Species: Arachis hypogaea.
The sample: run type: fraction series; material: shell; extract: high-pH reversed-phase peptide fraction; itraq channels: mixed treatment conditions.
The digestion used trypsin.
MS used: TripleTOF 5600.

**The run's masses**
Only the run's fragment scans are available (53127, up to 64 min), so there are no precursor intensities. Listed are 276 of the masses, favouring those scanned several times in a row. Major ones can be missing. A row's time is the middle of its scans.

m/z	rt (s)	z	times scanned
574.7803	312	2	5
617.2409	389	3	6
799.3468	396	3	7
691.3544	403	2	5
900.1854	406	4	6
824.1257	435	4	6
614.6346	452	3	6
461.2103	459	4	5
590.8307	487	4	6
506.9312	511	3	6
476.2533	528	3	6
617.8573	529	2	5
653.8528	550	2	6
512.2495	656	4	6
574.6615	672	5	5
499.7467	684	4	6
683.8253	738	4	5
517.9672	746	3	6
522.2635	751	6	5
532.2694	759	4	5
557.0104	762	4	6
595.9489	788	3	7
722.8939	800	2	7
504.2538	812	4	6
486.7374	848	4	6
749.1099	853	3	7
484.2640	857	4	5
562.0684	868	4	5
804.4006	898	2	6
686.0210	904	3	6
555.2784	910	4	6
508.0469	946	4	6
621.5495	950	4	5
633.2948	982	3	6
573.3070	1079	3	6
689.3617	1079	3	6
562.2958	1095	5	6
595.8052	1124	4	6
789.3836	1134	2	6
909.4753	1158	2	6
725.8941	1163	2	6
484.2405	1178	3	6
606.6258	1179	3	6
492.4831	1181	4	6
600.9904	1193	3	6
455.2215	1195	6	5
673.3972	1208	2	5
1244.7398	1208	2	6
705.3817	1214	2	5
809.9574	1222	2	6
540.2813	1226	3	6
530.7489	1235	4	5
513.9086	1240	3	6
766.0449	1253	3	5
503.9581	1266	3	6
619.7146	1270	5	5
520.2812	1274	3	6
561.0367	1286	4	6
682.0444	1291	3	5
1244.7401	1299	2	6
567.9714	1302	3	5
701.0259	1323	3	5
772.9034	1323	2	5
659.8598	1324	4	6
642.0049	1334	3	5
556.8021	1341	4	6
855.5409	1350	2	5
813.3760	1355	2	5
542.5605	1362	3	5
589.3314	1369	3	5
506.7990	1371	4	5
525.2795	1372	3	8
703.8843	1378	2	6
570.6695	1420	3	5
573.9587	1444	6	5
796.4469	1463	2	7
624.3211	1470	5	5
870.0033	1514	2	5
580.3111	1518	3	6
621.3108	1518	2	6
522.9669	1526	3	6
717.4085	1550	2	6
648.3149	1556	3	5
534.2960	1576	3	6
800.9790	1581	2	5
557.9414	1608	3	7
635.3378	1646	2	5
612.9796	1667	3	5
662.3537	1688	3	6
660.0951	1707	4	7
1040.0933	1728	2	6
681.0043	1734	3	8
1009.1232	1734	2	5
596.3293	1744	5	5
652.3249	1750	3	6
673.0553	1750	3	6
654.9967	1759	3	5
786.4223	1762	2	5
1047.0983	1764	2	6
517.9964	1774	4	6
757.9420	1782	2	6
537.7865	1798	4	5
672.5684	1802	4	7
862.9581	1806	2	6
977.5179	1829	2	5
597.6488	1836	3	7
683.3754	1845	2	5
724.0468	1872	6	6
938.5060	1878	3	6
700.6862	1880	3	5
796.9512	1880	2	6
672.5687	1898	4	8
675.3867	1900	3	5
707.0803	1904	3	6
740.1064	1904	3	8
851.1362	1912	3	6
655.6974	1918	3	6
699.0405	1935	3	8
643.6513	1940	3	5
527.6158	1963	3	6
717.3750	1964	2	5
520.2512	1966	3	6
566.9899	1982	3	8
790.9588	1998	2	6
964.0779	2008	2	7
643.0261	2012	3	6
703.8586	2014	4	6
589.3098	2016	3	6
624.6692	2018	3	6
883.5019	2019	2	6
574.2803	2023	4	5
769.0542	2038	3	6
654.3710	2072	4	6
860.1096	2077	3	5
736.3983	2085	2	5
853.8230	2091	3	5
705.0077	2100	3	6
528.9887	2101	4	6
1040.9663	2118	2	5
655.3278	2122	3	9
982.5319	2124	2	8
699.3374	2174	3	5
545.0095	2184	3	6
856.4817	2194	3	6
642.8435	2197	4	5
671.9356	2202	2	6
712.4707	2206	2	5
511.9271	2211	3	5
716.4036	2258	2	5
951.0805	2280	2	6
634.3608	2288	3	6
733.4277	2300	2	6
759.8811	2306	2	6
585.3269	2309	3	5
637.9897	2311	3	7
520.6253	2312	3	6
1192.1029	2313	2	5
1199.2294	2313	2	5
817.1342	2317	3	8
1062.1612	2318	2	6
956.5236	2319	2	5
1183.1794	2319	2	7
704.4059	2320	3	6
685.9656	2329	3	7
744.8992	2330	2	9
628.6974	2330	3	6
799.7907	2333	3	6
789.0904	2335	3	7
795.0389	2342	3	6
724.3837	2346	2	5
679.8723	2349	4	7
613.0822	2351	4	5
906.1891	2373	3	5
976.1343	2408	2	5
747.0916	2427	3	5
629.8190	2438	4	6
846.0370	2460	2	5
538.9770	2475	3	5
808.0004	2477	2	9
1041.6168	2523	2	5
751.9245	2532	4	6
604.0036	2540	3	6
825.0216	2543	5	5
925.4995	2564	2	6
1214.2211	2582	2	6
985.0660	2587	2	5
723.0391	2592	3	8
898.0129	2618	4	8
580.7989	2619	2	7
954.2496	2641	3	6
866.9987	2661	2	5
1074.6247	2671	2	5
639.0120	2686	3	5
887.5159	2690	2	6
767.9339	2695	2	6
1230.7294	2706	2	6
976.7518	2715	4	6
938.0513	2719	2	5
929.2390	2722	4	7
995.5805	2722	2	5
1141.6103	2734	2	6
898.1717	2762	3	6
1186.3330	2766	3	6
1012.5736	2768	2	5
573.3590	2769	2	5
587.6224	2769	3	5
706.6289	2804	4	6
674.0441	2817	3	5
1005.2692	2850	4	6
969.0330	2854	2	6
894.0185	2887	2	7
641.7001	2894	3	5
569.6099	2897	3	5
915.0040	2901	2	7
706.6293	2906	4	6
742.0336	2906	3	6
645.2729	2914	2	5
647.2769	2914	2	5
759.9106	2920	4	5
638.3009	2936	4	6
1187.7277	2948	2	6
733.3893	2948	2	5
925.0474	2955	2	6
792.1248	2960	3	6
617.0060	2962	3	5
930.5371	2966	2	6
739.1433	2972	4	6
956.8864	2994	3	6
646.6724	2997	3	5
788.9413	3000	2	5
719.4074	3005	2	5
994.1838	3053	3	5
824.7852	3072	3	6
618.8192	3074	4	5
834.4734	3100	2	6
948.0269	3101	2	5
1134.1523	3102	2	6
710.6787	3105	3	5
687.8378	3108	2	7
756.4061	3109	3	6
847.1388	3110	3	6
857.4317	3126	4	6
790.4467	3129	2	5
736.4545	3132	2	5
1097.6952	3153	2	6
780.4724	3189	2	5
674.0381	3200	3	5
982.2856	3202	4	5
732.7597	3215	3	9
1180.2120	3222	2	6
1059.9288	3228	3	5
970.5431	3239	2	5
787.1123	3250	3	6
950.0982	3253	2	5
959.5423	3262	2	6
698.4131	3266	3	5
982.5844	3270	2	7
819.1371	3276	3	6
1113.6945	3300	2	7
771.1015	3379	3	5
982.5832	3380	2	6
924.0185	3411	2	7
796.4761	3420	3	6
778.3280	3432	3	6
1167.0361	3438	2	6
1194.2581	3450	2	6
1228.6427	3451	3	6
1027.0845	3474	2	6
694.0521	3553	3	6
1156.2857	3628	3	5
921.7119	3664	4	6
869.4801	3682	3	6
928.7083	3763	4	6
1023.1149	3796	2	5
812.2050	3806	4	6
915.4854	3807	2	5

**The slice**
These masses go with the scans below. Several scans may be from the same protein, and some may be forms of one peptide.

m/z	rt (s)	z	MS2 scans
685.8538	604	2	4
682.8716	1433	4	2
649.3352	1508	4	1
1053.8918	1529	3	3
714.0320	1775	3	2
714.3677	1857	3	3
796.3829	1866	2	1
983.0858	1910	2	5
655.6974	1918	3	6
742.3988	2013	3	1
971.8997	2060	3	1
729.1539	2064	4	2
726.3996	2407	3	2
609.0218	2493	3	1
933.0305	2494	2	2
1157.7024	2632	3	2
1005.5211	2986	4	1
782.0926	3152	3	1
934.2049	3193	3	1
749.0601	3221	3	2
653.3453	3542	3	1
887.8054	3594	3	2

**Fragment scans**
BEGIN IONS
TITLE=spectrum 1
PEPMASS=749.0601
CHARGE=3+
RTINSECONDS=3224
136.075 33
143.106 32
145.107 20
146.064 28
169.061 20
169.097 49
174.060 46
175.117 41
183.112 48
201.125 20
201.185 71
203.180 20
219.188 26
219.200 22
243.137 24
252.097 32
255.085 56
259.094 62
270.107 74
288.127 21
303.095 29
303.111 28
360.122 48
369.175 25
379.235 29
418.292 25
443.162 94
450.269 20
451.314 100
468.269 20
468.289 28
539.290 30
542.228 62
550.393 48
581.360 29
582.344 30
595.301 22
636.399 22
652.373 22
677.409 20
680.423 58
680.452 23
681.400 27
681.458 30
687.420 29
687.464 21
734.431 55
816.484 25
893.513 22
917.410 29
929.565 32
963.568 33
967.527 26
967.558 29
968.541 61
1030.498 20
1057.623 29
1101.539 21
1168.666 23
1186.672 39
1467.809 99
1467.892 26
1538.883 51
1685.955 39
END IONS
Call: [Acetyl]-MEGTVFAPALEQLEHVK[iTRAQ8plex] 99%
From: Glycolipid transfer protein domain-containing protein (Ahy_B02g059654, A0A445AGY0)
Annotated peaks: {"a1": 146.064, "b1": 174.060, "b2": 303.095, "b3": 360.122, "b4-H2O": 443.162, "y1": 451.314, "b5-H2O": 542.228, "y2": 550.393, "y10 2+": 734.431, "y4": 816.484, "y5": 929.565, "y6": 1057.623, "y7-H2O": 1168.666, "y7": 1186.672, "y11": 1538.883, "y12": 1685.955}

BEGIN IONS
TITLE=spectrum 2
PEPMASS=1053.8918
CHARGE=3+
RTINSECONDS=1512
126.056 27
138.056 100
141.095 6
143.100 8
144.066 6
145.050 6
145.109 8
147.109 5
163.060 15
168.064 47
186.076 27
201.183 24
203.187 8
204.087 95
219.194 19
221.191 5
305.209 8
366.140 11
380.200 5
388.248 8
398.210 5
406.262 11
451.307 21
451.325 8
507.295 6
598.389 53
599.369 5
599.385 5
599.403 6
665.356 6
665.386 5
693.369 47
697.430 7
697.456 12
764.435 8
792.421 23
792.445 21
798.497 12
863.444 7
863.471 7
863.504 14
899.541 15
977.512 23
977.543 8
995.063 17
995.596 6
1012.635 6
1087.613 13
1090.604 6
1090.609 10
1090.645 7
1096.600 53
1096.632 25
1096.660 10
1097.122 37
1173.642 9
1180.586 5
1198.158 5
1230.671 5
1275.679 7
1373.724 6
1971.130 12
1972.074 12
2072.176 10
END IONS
Call: [iTRAQ8plex]-GLVTPESNARQVYGELNSLDNFK[iTRAQ8plex] 45%
From: Peptidase S9 prolyl oligopeptidase catalytic domain-containing protein (Ahy_B10g104975, A0A444X6U6), if the peptide is right
Annotated peaks: {"y1": 451.325, "y2": 598.389, "b10 2+": 665.386, "b9": 1173.642}

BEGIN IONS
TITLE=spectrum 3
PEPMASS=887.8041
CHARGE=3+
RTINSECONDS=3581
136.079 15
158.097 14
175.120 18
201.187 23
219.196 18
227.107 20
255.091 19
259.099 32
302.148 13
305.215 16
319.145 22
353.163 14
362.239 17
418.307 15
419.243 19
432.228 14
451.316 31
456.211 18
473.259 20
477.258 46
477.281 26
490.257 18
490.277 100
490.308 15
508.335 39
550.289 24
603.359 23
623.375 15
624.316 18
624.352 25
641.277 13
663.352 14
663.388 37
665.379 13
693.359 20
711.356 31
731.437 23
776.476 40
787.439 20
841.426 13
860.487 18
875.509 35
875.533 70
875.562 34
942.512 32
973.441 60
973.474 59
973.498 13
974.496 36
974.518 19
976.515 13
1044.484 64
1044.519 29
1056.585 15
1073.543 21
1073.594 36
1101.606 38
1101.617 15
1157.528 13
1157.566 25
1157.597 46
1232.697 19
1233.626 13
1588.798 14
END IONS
Call: [iTRAQ8plex]-GDFSFDALFGNLVNEQLPAFR 99%
From: tRNA-5-taurinomethyluridine 2-sulfurtransferase (Ahy_A02g009581, A0A445EHG4)
Annotated peaks: {"y1": 175.120, "b1": 362.239, "y4-NH3": 473.259, "b2": 477.258, "y4": 490.277, "y5": 603.359, "b3": 624.316, "b4-H2O": 693.359, "b4": 711.356, "b6": 973.441, "y8": 974.496, "b7": 1044.484, "y9": 1073.594, "b8": 1157.566, "b12": 1588.798}

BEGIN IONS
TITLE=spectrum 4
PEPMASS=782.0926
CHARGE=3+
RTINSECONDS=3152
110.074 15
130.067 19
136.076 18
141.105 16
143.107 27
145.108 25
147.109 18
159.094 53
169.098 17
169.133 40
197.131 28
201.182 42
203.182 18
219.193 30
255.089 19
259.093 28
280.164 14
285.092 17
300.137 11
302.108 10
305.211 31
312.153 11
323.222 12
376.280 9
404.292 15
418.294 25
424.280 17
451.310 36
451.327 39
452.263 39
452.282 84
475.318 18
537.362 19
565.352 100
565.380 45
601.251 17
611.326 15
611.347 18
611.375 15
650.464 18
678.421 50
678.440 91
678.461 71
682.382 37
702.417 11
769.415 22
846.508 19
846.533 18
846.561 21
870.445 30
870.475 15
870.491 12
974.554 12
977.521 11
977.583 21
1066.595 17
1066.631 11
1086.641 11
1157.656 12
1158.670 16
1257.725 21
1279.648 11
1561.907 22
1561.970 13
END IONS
Call: [iTRAQ8plex]-FLLPAMWDPVTSAC[Carbamidomethyl]K[iTRAQ8plex] 99%
From: Protein EXORDIUM-like 2 (Ahy_B10g101235, A0A444WZ15)
Annotated peaks: {"W immonium": 159.094, "internal PAM": 300.137, "tag ion": 305.211, "internal DPV": 312.153, "a1": 424.280, "y1": 451.310, "b1": 452.282, "a2": 537.362, "y2": 611.347, "a3": 650.464, "b3": 678.440, "y3": 682.382, "y4": 769.415, "b5": 846.533, "y5": 870.475, "b6": 977.583, "y7": 1066.595}

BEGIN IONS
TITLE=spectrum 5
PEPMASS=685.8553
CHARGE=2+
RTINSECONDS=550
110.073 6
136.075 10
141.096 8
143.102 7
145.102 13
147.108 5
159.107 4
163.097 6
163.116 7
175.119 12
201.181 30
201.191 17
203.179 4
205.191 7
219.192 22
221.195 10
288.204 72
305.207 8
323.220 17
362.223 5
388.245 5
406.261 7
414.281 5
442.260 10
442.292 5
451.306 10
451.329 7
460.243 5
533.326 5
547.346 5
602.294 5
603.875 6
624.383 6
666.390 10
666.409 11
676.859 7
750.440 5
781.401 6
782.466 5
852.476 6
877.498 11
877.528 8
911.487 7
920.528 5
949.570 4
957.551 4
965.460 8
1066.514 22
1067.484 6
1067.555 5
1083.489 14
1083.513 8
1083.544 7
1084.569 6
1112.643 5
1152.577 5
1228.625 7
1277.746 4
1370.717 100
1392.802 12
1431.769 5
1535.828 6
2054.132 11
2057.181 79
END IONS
Call: [iTRAQ8plex]-TGGYVEGDIR 45%
From: ABC transporter G family member (Ahy_B08g094432, A0A444Y907), if the peptide is right
Annotated peaks: {"Y immonium": 136.075, "y1": 175.119, "y2": 288.204, "b1": 406.261, "y4": 460.243, "prec-H2O 2+": 676.859, "b6": 911.487, "y9": 965.460, "b8": 1083.513, "prec": 1370.717}

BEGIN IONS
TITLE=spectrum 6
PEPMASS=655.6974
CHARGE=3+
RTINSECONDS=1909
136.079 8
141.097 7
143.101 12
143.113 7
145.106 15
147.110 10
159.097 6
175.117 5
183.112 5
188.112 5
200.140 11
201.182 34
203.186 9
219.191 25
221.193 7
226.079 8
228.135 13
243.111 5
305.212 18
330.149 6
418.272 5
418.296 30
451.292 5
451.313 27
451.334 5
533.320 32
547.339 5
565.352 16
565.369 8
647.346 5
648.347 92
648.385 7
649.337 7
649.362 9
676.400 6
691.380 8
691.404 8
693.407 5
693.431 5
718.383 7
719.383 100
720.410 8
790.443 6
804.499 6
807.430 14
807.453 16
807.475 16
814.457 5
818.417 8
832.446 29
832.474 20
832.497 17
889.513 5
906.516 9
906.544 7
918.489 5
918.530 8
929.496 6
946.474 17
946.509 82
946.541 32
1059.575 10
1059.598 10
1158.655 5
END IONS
Call: [iTRAQ8plex]-LDDAINIVNQNK[iTRAQ8plex] 99%
From: methylmalonate-semialdehyde dehydrogenase (CoA acylating) (Ahy_B03g063331, A0A444ZX37)
Annotated peaks: {"internal IN-CO": 200.140, "internal IN": 228.135, "tag ion": 305.212, "b1": 418.296, "y1": 451.313, "b2": 533.320, "y2": 565.369, "b3": 648.347, "y3-NH3": 676.400, "y3": 693.431, "b4": 719.383, "y4-NH3": 790.443, "y4": 807.453, "b5-H2O": 814.457, "b5": 832.474, "y5-NH3": 889.513, "y5": 906.544, "b6-NH3": 929.496, "b6": 946.509, "b7": 1059.598, "b8": 1158.655}

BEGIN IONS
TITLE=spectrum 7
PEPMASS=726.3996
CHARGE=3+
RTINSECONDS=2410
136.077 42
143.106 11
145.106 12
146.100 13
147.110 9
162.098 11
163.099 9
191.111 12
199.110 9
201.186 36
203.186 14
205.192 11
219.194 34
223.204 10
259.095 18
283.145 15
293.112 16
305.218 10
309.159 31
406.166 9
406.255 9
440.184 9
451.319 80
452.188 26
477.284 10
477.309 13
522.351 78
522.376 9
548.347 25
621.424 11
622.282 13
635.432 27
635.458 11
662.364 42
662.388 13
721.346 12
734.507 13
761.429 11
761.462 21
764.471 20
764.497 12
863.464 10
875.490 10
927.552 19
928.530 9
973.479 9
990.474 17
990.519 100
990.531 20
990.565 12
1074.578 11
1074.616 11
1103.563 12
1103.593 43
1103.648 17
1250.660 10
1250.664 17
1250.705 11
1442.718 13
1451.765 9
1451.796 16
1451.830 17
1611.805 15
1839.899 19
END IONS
Call: [iTRAQ8plex]-TAANVNDIFYEIAK[iTRAQ8plex] 99%
From: Ras-related protein RHN1 (Ahy_A03g011240, A0A445DQ87)
Annotated peaks: {"Y immonium": 136.077, "b1": 406.255, "internal FYE": 440.184, "y1": 451.319, "y2": 522.351, "y3": 635.432, "b4": 662.388, "y4": 764.471, "b6": 875.490, "y5": 927.552, "b7-NH3": 973.479, "b7": 990.519, "y6": 1074.616, "b8": 1103.593, "b9": 1250.664}

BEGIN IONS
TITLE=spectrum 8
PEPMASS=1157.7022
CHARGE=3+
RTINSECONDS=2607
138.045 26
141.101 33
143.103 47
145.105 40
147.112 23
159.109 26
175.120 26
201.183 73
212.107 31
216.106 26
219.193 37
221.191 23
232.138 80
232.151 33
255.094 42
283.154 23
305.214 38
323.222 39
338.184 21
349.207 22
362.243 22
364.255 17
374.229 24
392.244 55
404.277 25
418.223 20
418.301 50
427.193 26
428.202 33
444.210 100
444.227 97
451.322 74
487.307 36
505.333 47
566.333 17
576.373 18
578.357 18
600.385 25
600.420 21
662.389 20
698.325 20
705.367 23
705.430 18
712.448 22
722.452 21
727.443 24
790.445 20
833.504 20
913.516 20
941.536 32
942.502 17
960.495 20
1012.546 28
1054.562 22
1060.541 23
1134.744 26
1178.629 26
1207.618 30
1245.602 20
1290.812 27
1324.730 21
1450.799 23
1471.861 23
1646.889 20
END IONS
Call: [iTRAQ8plex]-LHTAWISLPVQMTEVPIGVK[iTRAQ8plex]NPK[iTRAQ8plex] 60%
From: Retrotransposon gag domain-containing protein (Ahy_B01g056862, A0A445AZS8), if the peptide is right
Annotated peaks: {"tag ion": 305.214, "b1": 418.301, "y1": 451.322, "b9 2+": 662.389, "y8-NH3 2+": 722.452, "b4": 727.443, "b5": 913.516, "b16 2+": 1054.562}

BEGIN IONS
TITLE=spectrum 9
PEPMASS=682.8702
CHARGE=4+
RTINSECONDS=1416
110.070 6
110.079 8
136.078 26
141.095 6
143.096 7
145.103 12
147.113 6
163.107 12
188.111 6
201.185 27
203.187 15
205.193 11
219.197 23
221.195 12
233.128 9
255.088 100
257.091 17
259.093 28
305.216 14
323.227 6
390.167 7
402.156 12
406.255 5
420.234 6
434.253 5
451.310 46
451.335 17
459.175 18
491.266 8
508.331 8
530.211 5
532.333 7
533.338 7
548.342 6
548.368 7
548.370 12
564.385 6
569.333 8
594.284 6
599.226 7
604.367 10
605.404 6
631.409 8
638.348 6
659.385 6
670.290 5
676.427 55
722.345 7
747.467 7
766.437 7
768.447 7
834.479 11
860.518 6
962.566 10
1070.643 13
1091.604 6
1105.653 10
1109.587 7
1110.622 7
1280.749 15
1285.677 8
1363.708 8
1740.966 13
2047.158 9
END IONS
Call: [iTRAQ8plex]-GEFK[iTRAQ8plex]PLPYEAYGYGPK[iTRAQ8plex] 90%
From: Glucose-6-phosphate 1-dehydrogenase (Ahy_B02g057888, A0A445AD74)
Annotated peaks: {"Y immonium": 136.078, "y1": 451.310, "y2": 548.370, "y3": 605.404, "b3": 638.348, "y4": 768.447, "b4": 1070.643, "y14-H2O 2+": 1110.622, "b10": 1740.966}

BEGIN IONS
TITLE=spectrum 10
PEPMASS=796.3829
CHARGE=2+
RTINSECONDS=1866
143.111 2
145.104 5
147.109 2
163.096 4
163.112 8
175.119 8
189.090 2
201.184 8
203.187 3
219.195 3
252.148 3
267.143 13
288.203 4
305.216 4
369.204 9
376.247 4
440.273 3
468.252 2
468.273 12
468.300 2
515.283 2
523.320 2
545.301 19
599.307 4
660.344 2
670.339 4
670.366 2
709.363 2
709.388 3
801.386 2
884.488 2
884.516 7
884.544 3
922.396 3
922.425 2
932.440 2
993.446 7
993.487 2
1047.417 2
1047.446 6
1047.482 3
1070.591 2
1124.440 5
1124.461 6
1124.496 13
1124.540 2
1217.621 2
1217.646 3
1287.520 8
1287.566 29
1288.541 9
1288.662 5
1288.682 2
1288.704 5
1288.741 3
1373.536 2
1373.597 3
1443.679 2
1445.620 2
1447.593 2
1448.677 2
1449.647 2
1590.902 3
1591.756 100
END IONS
Call: [iTRAQ8plex]-YMAMMDLQER 99%
From: ABC transporter G family member (Ahy_B08g094432, A0A444Y907)
Annotated peaks: {"y1": 175.119, "a1": 440.273, "b1": 468.273, "y4": 545.301, "b2": 599.307, "y5": 660.344, "b3": 670.366, "b4": 801.386, "y7": 922.425, "b5": 932.440, "y8": 993.446, "b6": 1047.446, "y9": 1124.496, "prec": 1591.756}

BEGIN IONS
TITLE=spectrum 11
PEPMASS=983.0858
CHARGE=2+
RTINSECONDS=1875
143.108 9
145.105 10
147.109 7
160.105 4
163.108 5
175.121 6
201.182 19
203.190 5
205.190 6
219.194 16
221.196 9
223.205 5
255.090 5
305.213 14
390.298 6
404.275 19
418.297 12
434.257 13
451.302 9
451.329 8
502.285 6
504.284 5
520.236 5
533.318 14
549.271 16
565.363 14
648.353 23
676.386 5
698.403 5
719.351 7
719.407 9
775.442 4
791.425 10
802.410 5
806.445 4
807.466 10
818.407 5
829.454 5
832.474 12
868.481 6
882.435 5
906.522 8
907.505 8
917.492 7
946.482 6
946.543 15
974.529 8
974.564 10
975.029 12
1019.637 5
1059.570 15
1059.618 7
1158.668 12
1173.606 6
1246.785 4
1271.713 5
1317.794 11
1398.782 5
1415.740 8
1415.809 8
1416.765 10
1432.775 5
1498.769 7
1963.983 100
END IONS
Same neutral mass as scan 6, in a different charge state. Shared peaks include that scan's b1, b2, b3, b5, b7, b8, y2 and y4.
Call: [iTRAQ8plex]-LDDAINIVNQNK[iTRAQ8plex] 99%
From: methylmalonate-semialdehyde dehydrogenase (CoA acylating) (Ahy_B03g063331, A0A444ZX37)
Annotated peaks: {"tag ion": 305.213, "a1": 390.298, "b1": 418.297, "b2": 533.318, "y2": 565.363, "b3": 648.353, "y3-NH3": 676.386, "y4": 807.466, "b5": 832.474, "y5": 906.522, "prec-NH3 2+": 974.564, "b7": 1059.618, "b8": 1158.668, "y9": 1317.794}

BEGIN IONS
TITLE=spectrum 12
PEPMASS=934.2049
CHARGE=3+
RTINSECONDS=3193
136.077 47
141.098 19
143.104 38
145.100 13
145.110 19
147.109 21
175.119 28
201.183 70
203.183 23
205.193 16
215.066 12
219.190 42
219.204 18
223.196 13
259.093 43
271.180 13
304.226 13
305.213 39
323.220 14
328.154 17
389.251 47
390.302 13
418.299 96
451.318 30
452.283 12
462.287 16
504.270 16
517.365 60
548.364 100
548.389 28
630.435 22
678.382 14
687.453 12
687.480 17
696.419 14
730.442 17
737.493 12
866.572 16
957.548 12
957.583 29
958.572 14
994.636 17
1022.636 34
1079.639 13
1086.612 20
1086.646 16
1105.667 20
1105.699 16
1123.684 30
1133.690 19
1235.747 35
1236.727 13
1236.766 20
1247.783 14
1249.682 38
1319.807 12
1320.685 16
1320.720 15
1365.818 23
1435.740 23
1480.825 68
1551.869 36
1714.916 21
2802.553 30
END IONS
Call: [iTRAQ8plex]-K[iTRAQ8plex]EGVTIEDAYENLILDTIR 99%
From: Glucose-6-phosphate 1-dehydrogenase (Ahy_B02g057888, A0A445AD74)
Annotated peaks: {"Y immonium": 136.077, "y1": 175.119, "y2-NH3": 271.180, "tag ion": 305.213, "y3": 389.251, "b3 2+": 462.287, "y4": 504.270, "y6": 730.442, "b2": 866.572, "y8": 957.583, "b4": 1022.636, "y9": 1086.612, "b5-H2O": 1105.667, "b5": 1123.684, "b6": 1236.766, "y10": 1249.682, "y11": 1320.720, "b7": 1365.818, "y12": 1435.740, "b8": 1480.825, "b9": 1551.869, "b10": 1714.916}

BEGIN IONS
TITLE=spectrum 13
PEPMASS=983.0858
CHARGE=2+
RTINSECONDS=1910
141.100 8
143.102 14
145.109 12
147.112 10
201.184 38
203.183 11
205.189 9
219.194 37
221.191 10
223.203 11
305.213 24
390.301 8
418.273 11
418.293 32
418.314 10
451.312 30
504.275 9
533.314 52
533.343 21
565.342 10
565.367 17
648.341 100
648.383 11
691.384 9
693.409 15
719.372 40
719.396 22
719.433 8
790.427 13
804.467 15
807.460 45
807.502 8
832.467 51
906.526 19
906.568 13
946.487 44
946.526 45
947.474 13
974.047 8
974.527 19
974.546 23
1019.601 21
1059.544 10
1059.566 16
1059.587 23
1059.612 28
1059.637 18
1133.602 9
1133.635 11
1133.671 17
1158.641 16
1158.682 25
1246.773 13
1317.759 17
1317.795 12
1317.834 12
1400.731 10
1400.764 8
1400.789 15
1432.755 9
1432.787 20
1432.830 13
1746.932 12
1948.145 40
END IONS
The same precursor as scan 11. The peaks in common include scan 11's b2, b3, b5, b8, y2, y4, y5 and y9.
Call: [iTRAQ8plex]-LDDAINIVNQNK[iTRAQ8plex] 99%
From: methylmalonate-semialdehyde dehydrogenase (CoA acylating) (Ahy_B03g063331, A0A444ZX37)
Annotated peaks: {"tag ion": 305.213, "a1": 390.301, "b1": 418.293, "y1": 451.312, "b2": 533.314, "y2": 565.367, "b3": 648.341, "a4": 691.384, "y3": 693.409, "b4": 719.396, "y4-NH3": 790.427, "a5": 804.467, "y4": 807.460, "b5": 832.467, "y5": 906.526, "b6": 946.526, "prec-H2O 2+": 974.047, "prec-NH3 2+": 974.546, "y6": 1019.601, "b7": 1059.587, "y7": 1133.671, "b8": 1158.682, "y9": 1317.795, "b10": 1400.764, "y10": 1432.787}

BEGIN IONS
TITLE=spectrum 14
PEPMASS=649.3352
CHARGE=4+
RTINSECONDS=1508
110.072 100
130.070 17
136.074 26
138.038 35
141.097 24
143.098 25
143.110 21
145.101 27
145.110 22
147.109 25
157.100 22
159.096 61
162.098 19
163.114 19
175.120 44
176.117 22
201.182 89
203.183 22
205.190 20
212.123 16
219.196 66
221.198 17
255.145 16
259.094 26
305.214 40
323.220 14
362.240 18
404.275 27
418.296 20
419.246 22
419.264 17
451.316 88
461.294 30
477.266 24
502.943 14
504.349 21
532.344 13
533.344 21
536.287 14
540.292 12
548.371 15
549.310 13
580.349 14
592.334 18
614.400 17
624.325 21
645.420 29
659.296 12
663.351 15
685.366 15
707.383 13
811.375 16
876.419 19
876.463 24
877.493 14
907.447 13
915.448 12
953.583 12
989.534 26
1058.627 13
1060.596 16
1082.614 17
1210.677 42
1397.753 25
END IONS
Call: [iTRAQ8plex]-K[iTRAQ8plex]SEEEWHAILSPEQFR 90%
From: Peptide-methionine (R)-S-oxide reductase (Ahy_A10g050899, A0A445BAW2)
Annotated peaks: {"H immonium": 110.072, "y1": 175.120, "tag ion": 305.214, "y7": 876.463, "b3": 953.583, "y8": 989.534, "y9": 1060.596, "b4": 1082.614, "b6": 1397.753}

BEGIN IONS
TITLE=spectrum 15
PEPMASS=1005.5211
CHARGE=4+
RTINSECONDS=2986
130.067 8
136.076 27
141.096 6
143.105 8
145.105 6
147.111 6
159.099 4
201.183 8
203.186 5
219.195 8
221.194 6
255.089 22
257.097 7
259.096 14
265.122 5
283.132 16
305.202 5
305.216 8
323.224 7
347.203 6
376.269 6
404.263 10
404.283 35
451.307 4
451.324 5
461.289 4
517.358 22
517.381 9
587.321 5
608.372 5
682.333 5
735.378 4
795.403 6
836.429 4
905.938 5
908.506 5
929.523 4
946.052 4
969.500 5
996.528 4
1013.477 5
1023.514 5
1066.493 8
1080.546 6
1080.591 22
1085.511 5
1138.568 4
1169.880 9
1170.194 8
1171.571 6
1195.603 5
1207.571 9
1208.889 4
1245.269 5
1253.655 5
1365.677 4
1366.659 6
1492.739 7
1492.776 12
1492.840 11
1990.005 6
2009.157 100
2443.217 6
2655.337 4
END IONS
Call: no reliable match

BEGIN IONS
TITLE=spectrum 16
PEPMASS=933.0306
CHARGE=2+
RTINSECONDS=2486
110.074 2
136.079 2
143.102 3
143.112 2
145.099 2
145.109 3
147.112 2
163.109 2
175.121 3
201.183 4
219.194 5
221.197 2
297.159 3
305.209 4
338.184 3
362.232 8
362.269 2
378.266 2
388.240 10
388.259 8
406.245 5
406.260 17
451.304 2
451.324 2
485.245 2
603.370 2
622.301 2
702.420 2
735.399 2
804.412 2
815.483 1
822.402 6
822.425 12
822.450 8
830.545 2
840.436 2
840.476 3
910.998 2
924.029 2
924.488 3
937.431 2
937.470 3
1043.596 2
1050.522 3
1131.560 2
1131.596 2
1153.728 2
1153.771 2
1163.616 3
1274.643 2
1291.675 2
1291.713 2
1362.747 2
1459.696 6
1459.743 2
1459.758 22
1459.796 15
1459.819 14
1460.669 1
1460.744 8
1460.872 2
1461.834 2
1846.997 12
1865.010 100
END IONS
Call: [iTRAQ8plex]-TPAQLLDSLHFYR 99%
From: Chalcone-flavonone isomerase family protein (CHI-II, A0A0B5HBM1)
Annotated peaks: {"H immonium": 110.074, "y1": 175.121, "tag ion": 305.209, "y2": 338.184, "a1": 378.266, "b1": 406.260, "y3": 485.245, "y4": 622.301, "b4": 702.420, "y5": 735.399, "y6-H2O": 804.412, "b5": 815.483, "y6": 822.425, "prec-NH3 2+": 924.488, "y7": 937.470, "b7": 1043.596, "y8": 1050.522, "y9": 1163.616, "y10-NH3": 1274.643, "y10": 1291.675, "b10-H2O": 1362.747, "y12": 1459.758, "prec": 1865.010}

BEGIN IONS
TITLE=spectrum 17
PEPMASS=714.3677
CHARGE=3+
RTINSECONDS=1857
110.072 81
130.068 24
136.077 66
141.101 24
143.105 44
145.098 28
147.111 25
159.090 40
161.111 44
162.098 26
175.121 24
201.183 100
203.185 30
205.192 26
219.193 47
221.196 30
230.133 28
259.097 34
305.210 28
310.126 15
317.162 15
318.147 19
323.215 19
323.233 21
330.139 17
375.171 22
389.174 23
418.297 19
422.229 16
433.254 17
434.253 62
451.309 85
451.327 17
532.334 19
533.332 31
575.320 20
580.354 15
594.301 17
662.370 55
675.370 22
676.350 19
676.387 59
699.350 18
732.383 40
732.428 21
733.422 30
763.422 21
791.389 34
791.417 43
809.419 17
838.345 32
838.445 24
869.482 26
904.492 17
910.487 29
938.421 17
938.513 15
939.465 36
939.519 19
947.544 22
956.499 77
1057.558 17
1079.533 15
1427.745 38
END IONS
Call: [iTRAQ8plex]-EVEEFFVSHGTQSIAR isolated at M+1 60%
From: Aminopeptidase (Ahy_A08g038721, A0A445BU74), if the peptide is right
Annotated peaks: {"H immonium": 110.072, "y1": 175.121, "b1": 434.253, "b2": 533.332, "b3": 662.370, "y12 2+": 675.370, "a4": 763.422, "b4": 791.417, "y8": 869.482, "y9-NH3": 939.465, "y9": 956.499}

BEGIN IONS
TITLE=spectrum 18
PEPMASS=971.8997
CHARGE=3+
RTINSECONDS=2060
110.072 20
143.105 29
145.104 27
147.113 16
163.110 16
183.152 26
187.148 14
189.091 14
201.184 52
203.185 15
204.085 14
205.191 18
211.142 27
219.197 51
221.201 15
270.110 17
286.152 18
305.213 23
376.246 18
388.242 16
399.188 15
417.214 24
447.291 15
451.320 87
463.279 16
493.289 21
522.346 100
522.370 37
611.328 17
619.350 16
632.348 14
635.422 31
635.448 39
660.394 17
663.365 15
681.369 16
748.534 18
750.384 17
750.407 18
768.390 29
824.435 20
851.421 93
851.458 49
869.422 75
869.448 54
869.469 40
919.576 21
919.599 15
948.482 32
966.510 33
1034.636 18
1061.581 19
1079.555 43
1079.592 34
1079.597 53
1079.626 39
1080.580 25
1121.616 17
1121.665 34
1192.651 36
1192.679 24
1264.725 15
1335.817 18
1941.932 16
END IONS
Call: [iTRAQ8plex]-TSSTSTPLIATDVTISDGNLIAK[iTRAQ8plex] 99%
From: Probable glucan 1,3-alpha-glucosidase (Ahy_B08g089200, A0A444XX03)
Annotated peaks: {"tag ion": 305.213, "y1": 451.320, "b2": 493.289, "y2": 522.346, "y3": 635.448, "b4-H2O": 663.365, "b4": 681.369, "y4": 748.534, "b5-H2O": 750.384, "b5": 768.390, "b6-H2O": 851.458, "b6": 869.448, "y6": 919.599, "b7-H2O": 948.482, "b7": 966.510, "b8-H2O": 1061.581, "b8": 1079.592, "y8": 1121.665, "b9": 1192.679}

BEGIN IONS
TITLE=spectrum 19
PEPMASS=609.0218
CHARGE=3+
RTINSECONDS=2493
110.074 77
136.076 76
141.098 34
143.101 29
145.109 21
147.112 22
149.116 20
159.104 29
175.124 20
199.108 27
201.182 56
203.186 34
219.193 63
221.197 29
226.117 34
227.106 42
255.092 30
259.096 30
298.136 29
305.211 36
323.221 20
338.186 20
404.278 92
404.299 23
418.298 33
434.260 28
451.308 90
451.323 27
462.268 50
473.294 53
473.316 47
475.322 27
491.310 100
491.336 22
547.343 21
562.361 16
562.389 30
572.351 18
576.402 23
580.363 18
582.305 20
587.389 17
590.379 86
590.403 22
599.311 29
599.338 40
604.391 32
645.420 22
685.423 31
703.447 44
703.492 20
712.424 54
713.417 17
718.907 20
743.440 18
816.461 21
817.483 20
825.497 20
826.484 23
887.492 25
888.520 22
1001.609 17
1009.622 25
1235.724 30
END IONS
Call: [iTRAQ8plex]-VSVPEALLLHSLSR 99%
From: Phospholipase A1 (Ahy_B03g066632, A0A445A4R0)
Annotated peaks: {"H immonium": 110.074, "internal LHS": 338.186, "b1": 404.278, "y4": 462.268, "b2-H2O": 473.294, "b2": 491.310, "a3": 562.389, "y5-NH3": 582.305, "b3": 590.379, "y5": 599.338, "y6": 712.424, "b5": 816.461, "y7": 825.497, "y9": 1009.622, "y11": 1235.724}

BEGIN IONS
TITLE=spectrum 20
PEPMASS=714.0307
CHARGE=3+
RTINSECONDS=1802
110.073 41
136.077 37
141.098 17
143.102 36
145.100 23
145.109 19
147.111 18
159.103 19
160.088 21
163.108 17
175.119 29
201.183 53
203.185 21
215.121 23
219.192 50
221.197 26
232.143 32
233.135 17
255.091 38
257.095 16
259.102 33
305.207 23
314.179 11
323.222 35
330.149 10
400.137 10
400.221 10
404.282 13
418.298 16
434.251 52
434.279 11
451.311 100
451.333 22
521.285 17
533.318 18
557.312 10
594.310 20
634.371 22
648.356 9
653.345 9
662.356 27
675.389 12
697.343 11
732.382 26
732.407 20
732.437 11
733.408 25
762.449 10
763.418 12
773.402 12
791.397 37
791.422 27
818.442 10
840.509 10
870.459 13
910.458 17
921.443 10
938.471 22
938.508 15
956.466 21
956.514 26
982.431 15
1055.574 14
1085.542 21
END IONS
Call: [iTRAQ8plex]-EVEEFFVSHGTQSIAR 99%
From: Aminopeptidase (Ahy_A08g038721, A0A445BU74)
Annotated peaks: {"H immonium": 110.073, "y1": 175.119, "y4-NH3 2+": 215.121, "b1": 434.251, "b2": 533.318, "y5-NH3": 557.312, "a3": 634.371, "b3": 662.356, "y6": 675.389, "y7": 732.407, "b4-H2O": 773.402, "b4": 791.397, "b5": 938.471, "y10": 1055.574, "b6": 1085.542}

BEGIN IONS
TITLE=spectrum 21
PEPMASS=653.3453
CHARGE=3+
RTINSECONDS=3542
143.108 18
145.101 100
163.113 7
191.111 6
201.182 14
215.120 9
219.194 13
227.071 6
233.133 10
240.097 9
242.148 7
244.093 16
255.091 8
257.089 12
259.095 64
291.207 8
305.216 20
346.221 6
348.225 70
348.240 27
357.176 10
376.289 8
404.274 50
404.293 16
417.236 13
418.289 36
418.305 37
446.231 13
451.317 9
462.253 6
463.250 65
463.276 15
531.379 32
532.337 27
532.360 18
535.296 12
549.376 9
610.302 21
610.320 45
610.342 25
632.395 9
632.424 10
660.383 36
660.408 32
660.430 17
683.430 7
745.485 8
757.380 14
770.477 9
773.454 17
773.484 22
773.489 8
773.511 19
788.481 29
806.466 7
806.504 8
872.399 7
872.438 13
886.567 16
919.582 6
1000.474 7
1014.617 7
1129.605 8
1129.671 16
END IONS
Call: unassigned

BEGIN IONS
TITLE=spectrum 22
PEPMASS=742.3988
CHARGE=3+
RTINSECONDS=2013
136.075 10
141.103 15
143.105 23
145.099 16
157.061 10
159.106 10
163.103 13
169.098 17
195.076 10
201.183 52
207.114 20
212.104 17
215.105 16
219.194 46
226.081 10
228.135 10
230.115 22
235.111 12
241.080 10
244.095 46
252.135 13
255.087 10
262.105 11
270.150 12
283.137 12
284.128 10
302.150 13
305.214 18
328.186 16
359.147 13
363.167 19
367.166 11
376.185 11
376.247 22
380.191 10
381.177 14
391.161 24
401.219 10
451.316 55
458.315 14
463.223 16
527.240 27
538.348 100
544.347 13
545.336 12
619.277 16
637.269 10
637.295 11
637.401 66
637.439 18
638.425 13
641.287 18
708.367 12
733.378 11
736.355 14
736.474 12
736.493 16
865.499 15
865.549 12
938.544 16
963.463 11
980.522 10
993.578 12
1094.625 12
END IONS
Call: SSSFIDVINPATQEVVSK[iTRAQ8plex] 99%
From: methylmalonate-semialdehyde dehydrogenase (CoA acylating) (Ahy_B03g063331, A0A444ZX37)
Annotated peaks: {"b2-H2O": 157.061, "b3-H2O": 244.095, "b3": 262.105, "internal NPA": 283.137, "tag ion": 305.214, "internal IDV": 328.186, "internal FID": 376.185, "b4-H2O": 391.161, "y1": 451.316, "internal PATQE": 527.240, "y2": 538.348, "b6-H2O": 619.277, "b6": 637.295, "b7": 736.355, "y4": 736.493, "b9": 963.463, "y6": 993.578, "y7": 1094.625}

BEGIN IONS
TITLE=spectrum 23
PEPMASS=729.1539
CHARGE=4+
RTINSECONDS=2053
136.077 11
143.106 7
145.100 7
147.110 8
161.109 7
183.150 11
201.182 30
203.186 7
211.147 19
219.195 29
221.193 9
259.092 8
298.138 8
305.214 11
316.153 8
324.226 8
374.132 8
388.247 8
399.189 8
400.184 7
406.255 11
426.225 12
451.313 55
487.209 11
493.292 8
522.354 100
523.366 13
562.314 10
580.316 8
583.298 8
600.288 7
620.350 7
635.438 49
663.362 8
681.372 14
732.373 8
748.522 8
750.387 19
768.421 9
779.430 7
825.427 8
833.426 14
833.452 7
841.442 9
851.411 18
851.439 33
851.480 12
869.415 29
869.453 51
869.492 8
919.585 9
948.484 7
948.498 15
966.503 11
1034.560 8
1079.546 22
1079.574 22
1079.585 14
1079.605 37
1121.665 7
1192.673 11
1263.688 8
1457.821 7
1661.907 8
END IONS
Same neutral mass as scan 18, in a different charge state and at about the same time. The peaks in common include scan 18's b7, b8, b9, y1, y2, y3, y4 and y6.
Call: [iTRAQ8plex]-TSSTSTPLIATDVTISDGNLIAK[iTRAQ8plex] 99%
From: Probable glucan 1,3-alpha-glucosidase (Ahy_B08g089200, A0A444XX03)
Annotated peaks: {"tag ion": 305.214, "internal PLI": 324.226, "internal SDGN": 374.132, "internal DGNL": 400.184, "b1": 406.255, "y1": 451.313, "b2": 493.292, "y2": 522.354, "b3-H2O": 562.314, "y3": 635.438, "b4-H2O": 663.362, "b4": 681.372, "y4": 748.522, "b5-H2O": 750.387, "b6-H2O": 851.439, "b6": 869.453, "y6": 919.585, "b7-H2O": 948.498, "b7": 966.503, "b8": 1079.585, "b9": 1192.673}

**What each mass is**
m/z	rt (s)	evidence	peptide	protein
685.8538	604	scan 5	[iTRAQ8plex]-TGGYVEGDIR (only a guess)	ABC transporter G family member (A0A444Y907), if the peptide is right
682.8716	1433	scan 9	[iTRAQ8plex]-GEFK[iTRAQ8plex]PLPYEAYGYGPK[iTRAQ8plex]	Glucose-6-phosphate 1-dehydrogenase (A0A445AD74)
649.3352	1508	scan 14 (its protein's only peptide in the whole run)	[iTRAQ8plex]-K[iTRAQ8plex]SEEEWHAILSPEQFR	Peptide-methionine (R)-S-oxide reductase (A0A445BAW2) (rests on one peptide)
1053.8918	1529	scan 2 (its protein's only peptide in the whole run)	[iTRAQ8plex]-GLVTPESNARQVYGELNSLDNFK[iTRAQ8plex] (only a guess)	Peptidase S9 prolyl oligopeptidase catalytic domain-containing protein (A0A444X6U6), if the peptide is right (rests on one peptide)
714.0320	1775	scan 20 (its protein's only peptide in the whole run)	[iTRAQ8plex]-EVEEFFVSHGTQSIAR	Aminopeptidase (A0A445BU74) (rests on one peptide)
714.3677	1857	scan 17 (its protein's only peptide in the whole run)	[iTRAQ8plex]-EVEEFFVSHGTQSIAR isolated at M+1 (uncertain)	Aminopeptidase (A0A445BU74), if the peptide is right (rests on one peptide)
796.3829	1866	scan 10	[iTRAQ8plex]-YMAMMDLQER	ABC transporter G family member (A0A444Y907)
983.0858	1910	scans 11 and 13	[iTRAQ8plex]-LDDAINIVNQNK[iTRAQ8plex]	methylmalonate-semialdehyde dehydrogenase (CoA acylating) (A0A444ZX37)
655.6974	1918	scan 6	[iTRAQ8plex]-LDDAINIVNQNK[iTRAQ8plex]	methylmalonate-semialdehyde dehydrogenase (CoA acylating) (A0A444ZX37)
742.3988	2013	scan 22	SSSFIDVINPATQEVVSK[iTRAQ8plex]	methylmalonate-semialdehyde dehydrogenase (CoA acylating) (A0A444ZX37)
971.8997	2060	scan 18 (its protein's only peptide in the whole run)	[iTRAQ8plex]-TSSTSTPLIATDVTISDGNLIAK[iTRAQ8plex]	Probable glucan 1,3-alpha-glucosidase (A0A444XX03) (rests on one peptide)
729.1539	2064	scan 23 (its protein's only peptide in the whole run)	[iTRAQ8plex]-TSSTSTPLIATDVTISDGNLIAK[iTRAQ8plex]	Probable glucan 1,3-alpha-glucosidase (A0A444XX03) (rests on one peptide)
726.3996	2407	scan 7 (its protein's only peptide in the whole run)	[iTRAQ8plex]-TAANVNDIFYEIAK[iTRAQ8plex]	Ras-related protein RHN1 (A0A445DQ87) (rests on one peptide)
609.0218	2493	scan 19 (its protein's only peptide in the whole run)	[iTRAQ8plex]-VSVPEALLLHSLSR	Phospholipase A1 (A0A445A4R0) (rests on one peptide)
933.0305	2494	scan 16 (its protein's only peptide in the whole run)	[iTRAQ8plex]-TPAQLLDSLHFYR	CHI-II (rests on one peptide)
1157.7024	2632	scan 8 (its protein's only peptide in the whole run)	[iTRAQ8plex]-LHTAWISLPVQMTEVPIGVK[iTRAQ8plex]NPK[iTRAQ8plex] (uncertain)	Retrotransposon gag domain-containing protein (A0A445AZS8), if the peptide is right (rests on one peptide)
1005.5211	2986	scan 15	not assigned	-
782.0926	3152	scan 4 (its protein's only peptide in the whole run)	[iTRAQ8plex]-FLLPAMWDPVTSAC[Carbamidomethyl]K[iTRAQ8plex]	Protein EXORDIUM-like 2 (A0A444WZ15) (rests on one peptide)
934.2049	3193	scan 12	[iTRAQ8plex]-K[iTRAQ8plex]EGVTIEDAYENLILDTIR	Glucose-6-phosphate 1-dehydrogenase (A0A445AD74)
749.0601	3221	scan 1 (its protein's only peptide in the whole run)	[Acetyl]-MEGTVFAPALEQLEHVK[iTRAQ8plex]	Glycolipid transfer protein domain-containing protein (A0A445AGY0) (rests on one peptide)
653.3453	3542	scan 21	not assigned	-
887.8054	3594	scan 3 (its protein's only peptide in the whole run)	[iTRAQ8plex]-GDFSFDALFGNLVNEQLPAFR	tRNA-5-taurinomethyluridine 2-sulfurtransferase (A0A445EHG4) (rests on one peptide)

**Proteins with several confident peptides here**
- Scans 6, 11, 13 and 22: 2 peptides of methylmalonate-semialdehyde dehydrogenase (CoA acylating) (Ahy_B03g063331, A0A444ZX37). These scans cover residues 56-73 and 434-445 of its 539 residues.
- Scans 9 and 12: 2 peptides of Glucose-6-phosphate 1-dehydrogenase (Ahy_B02g057888, A0A445AD74). These scans cover residues 425-443 and 472-487 of its 509 residues.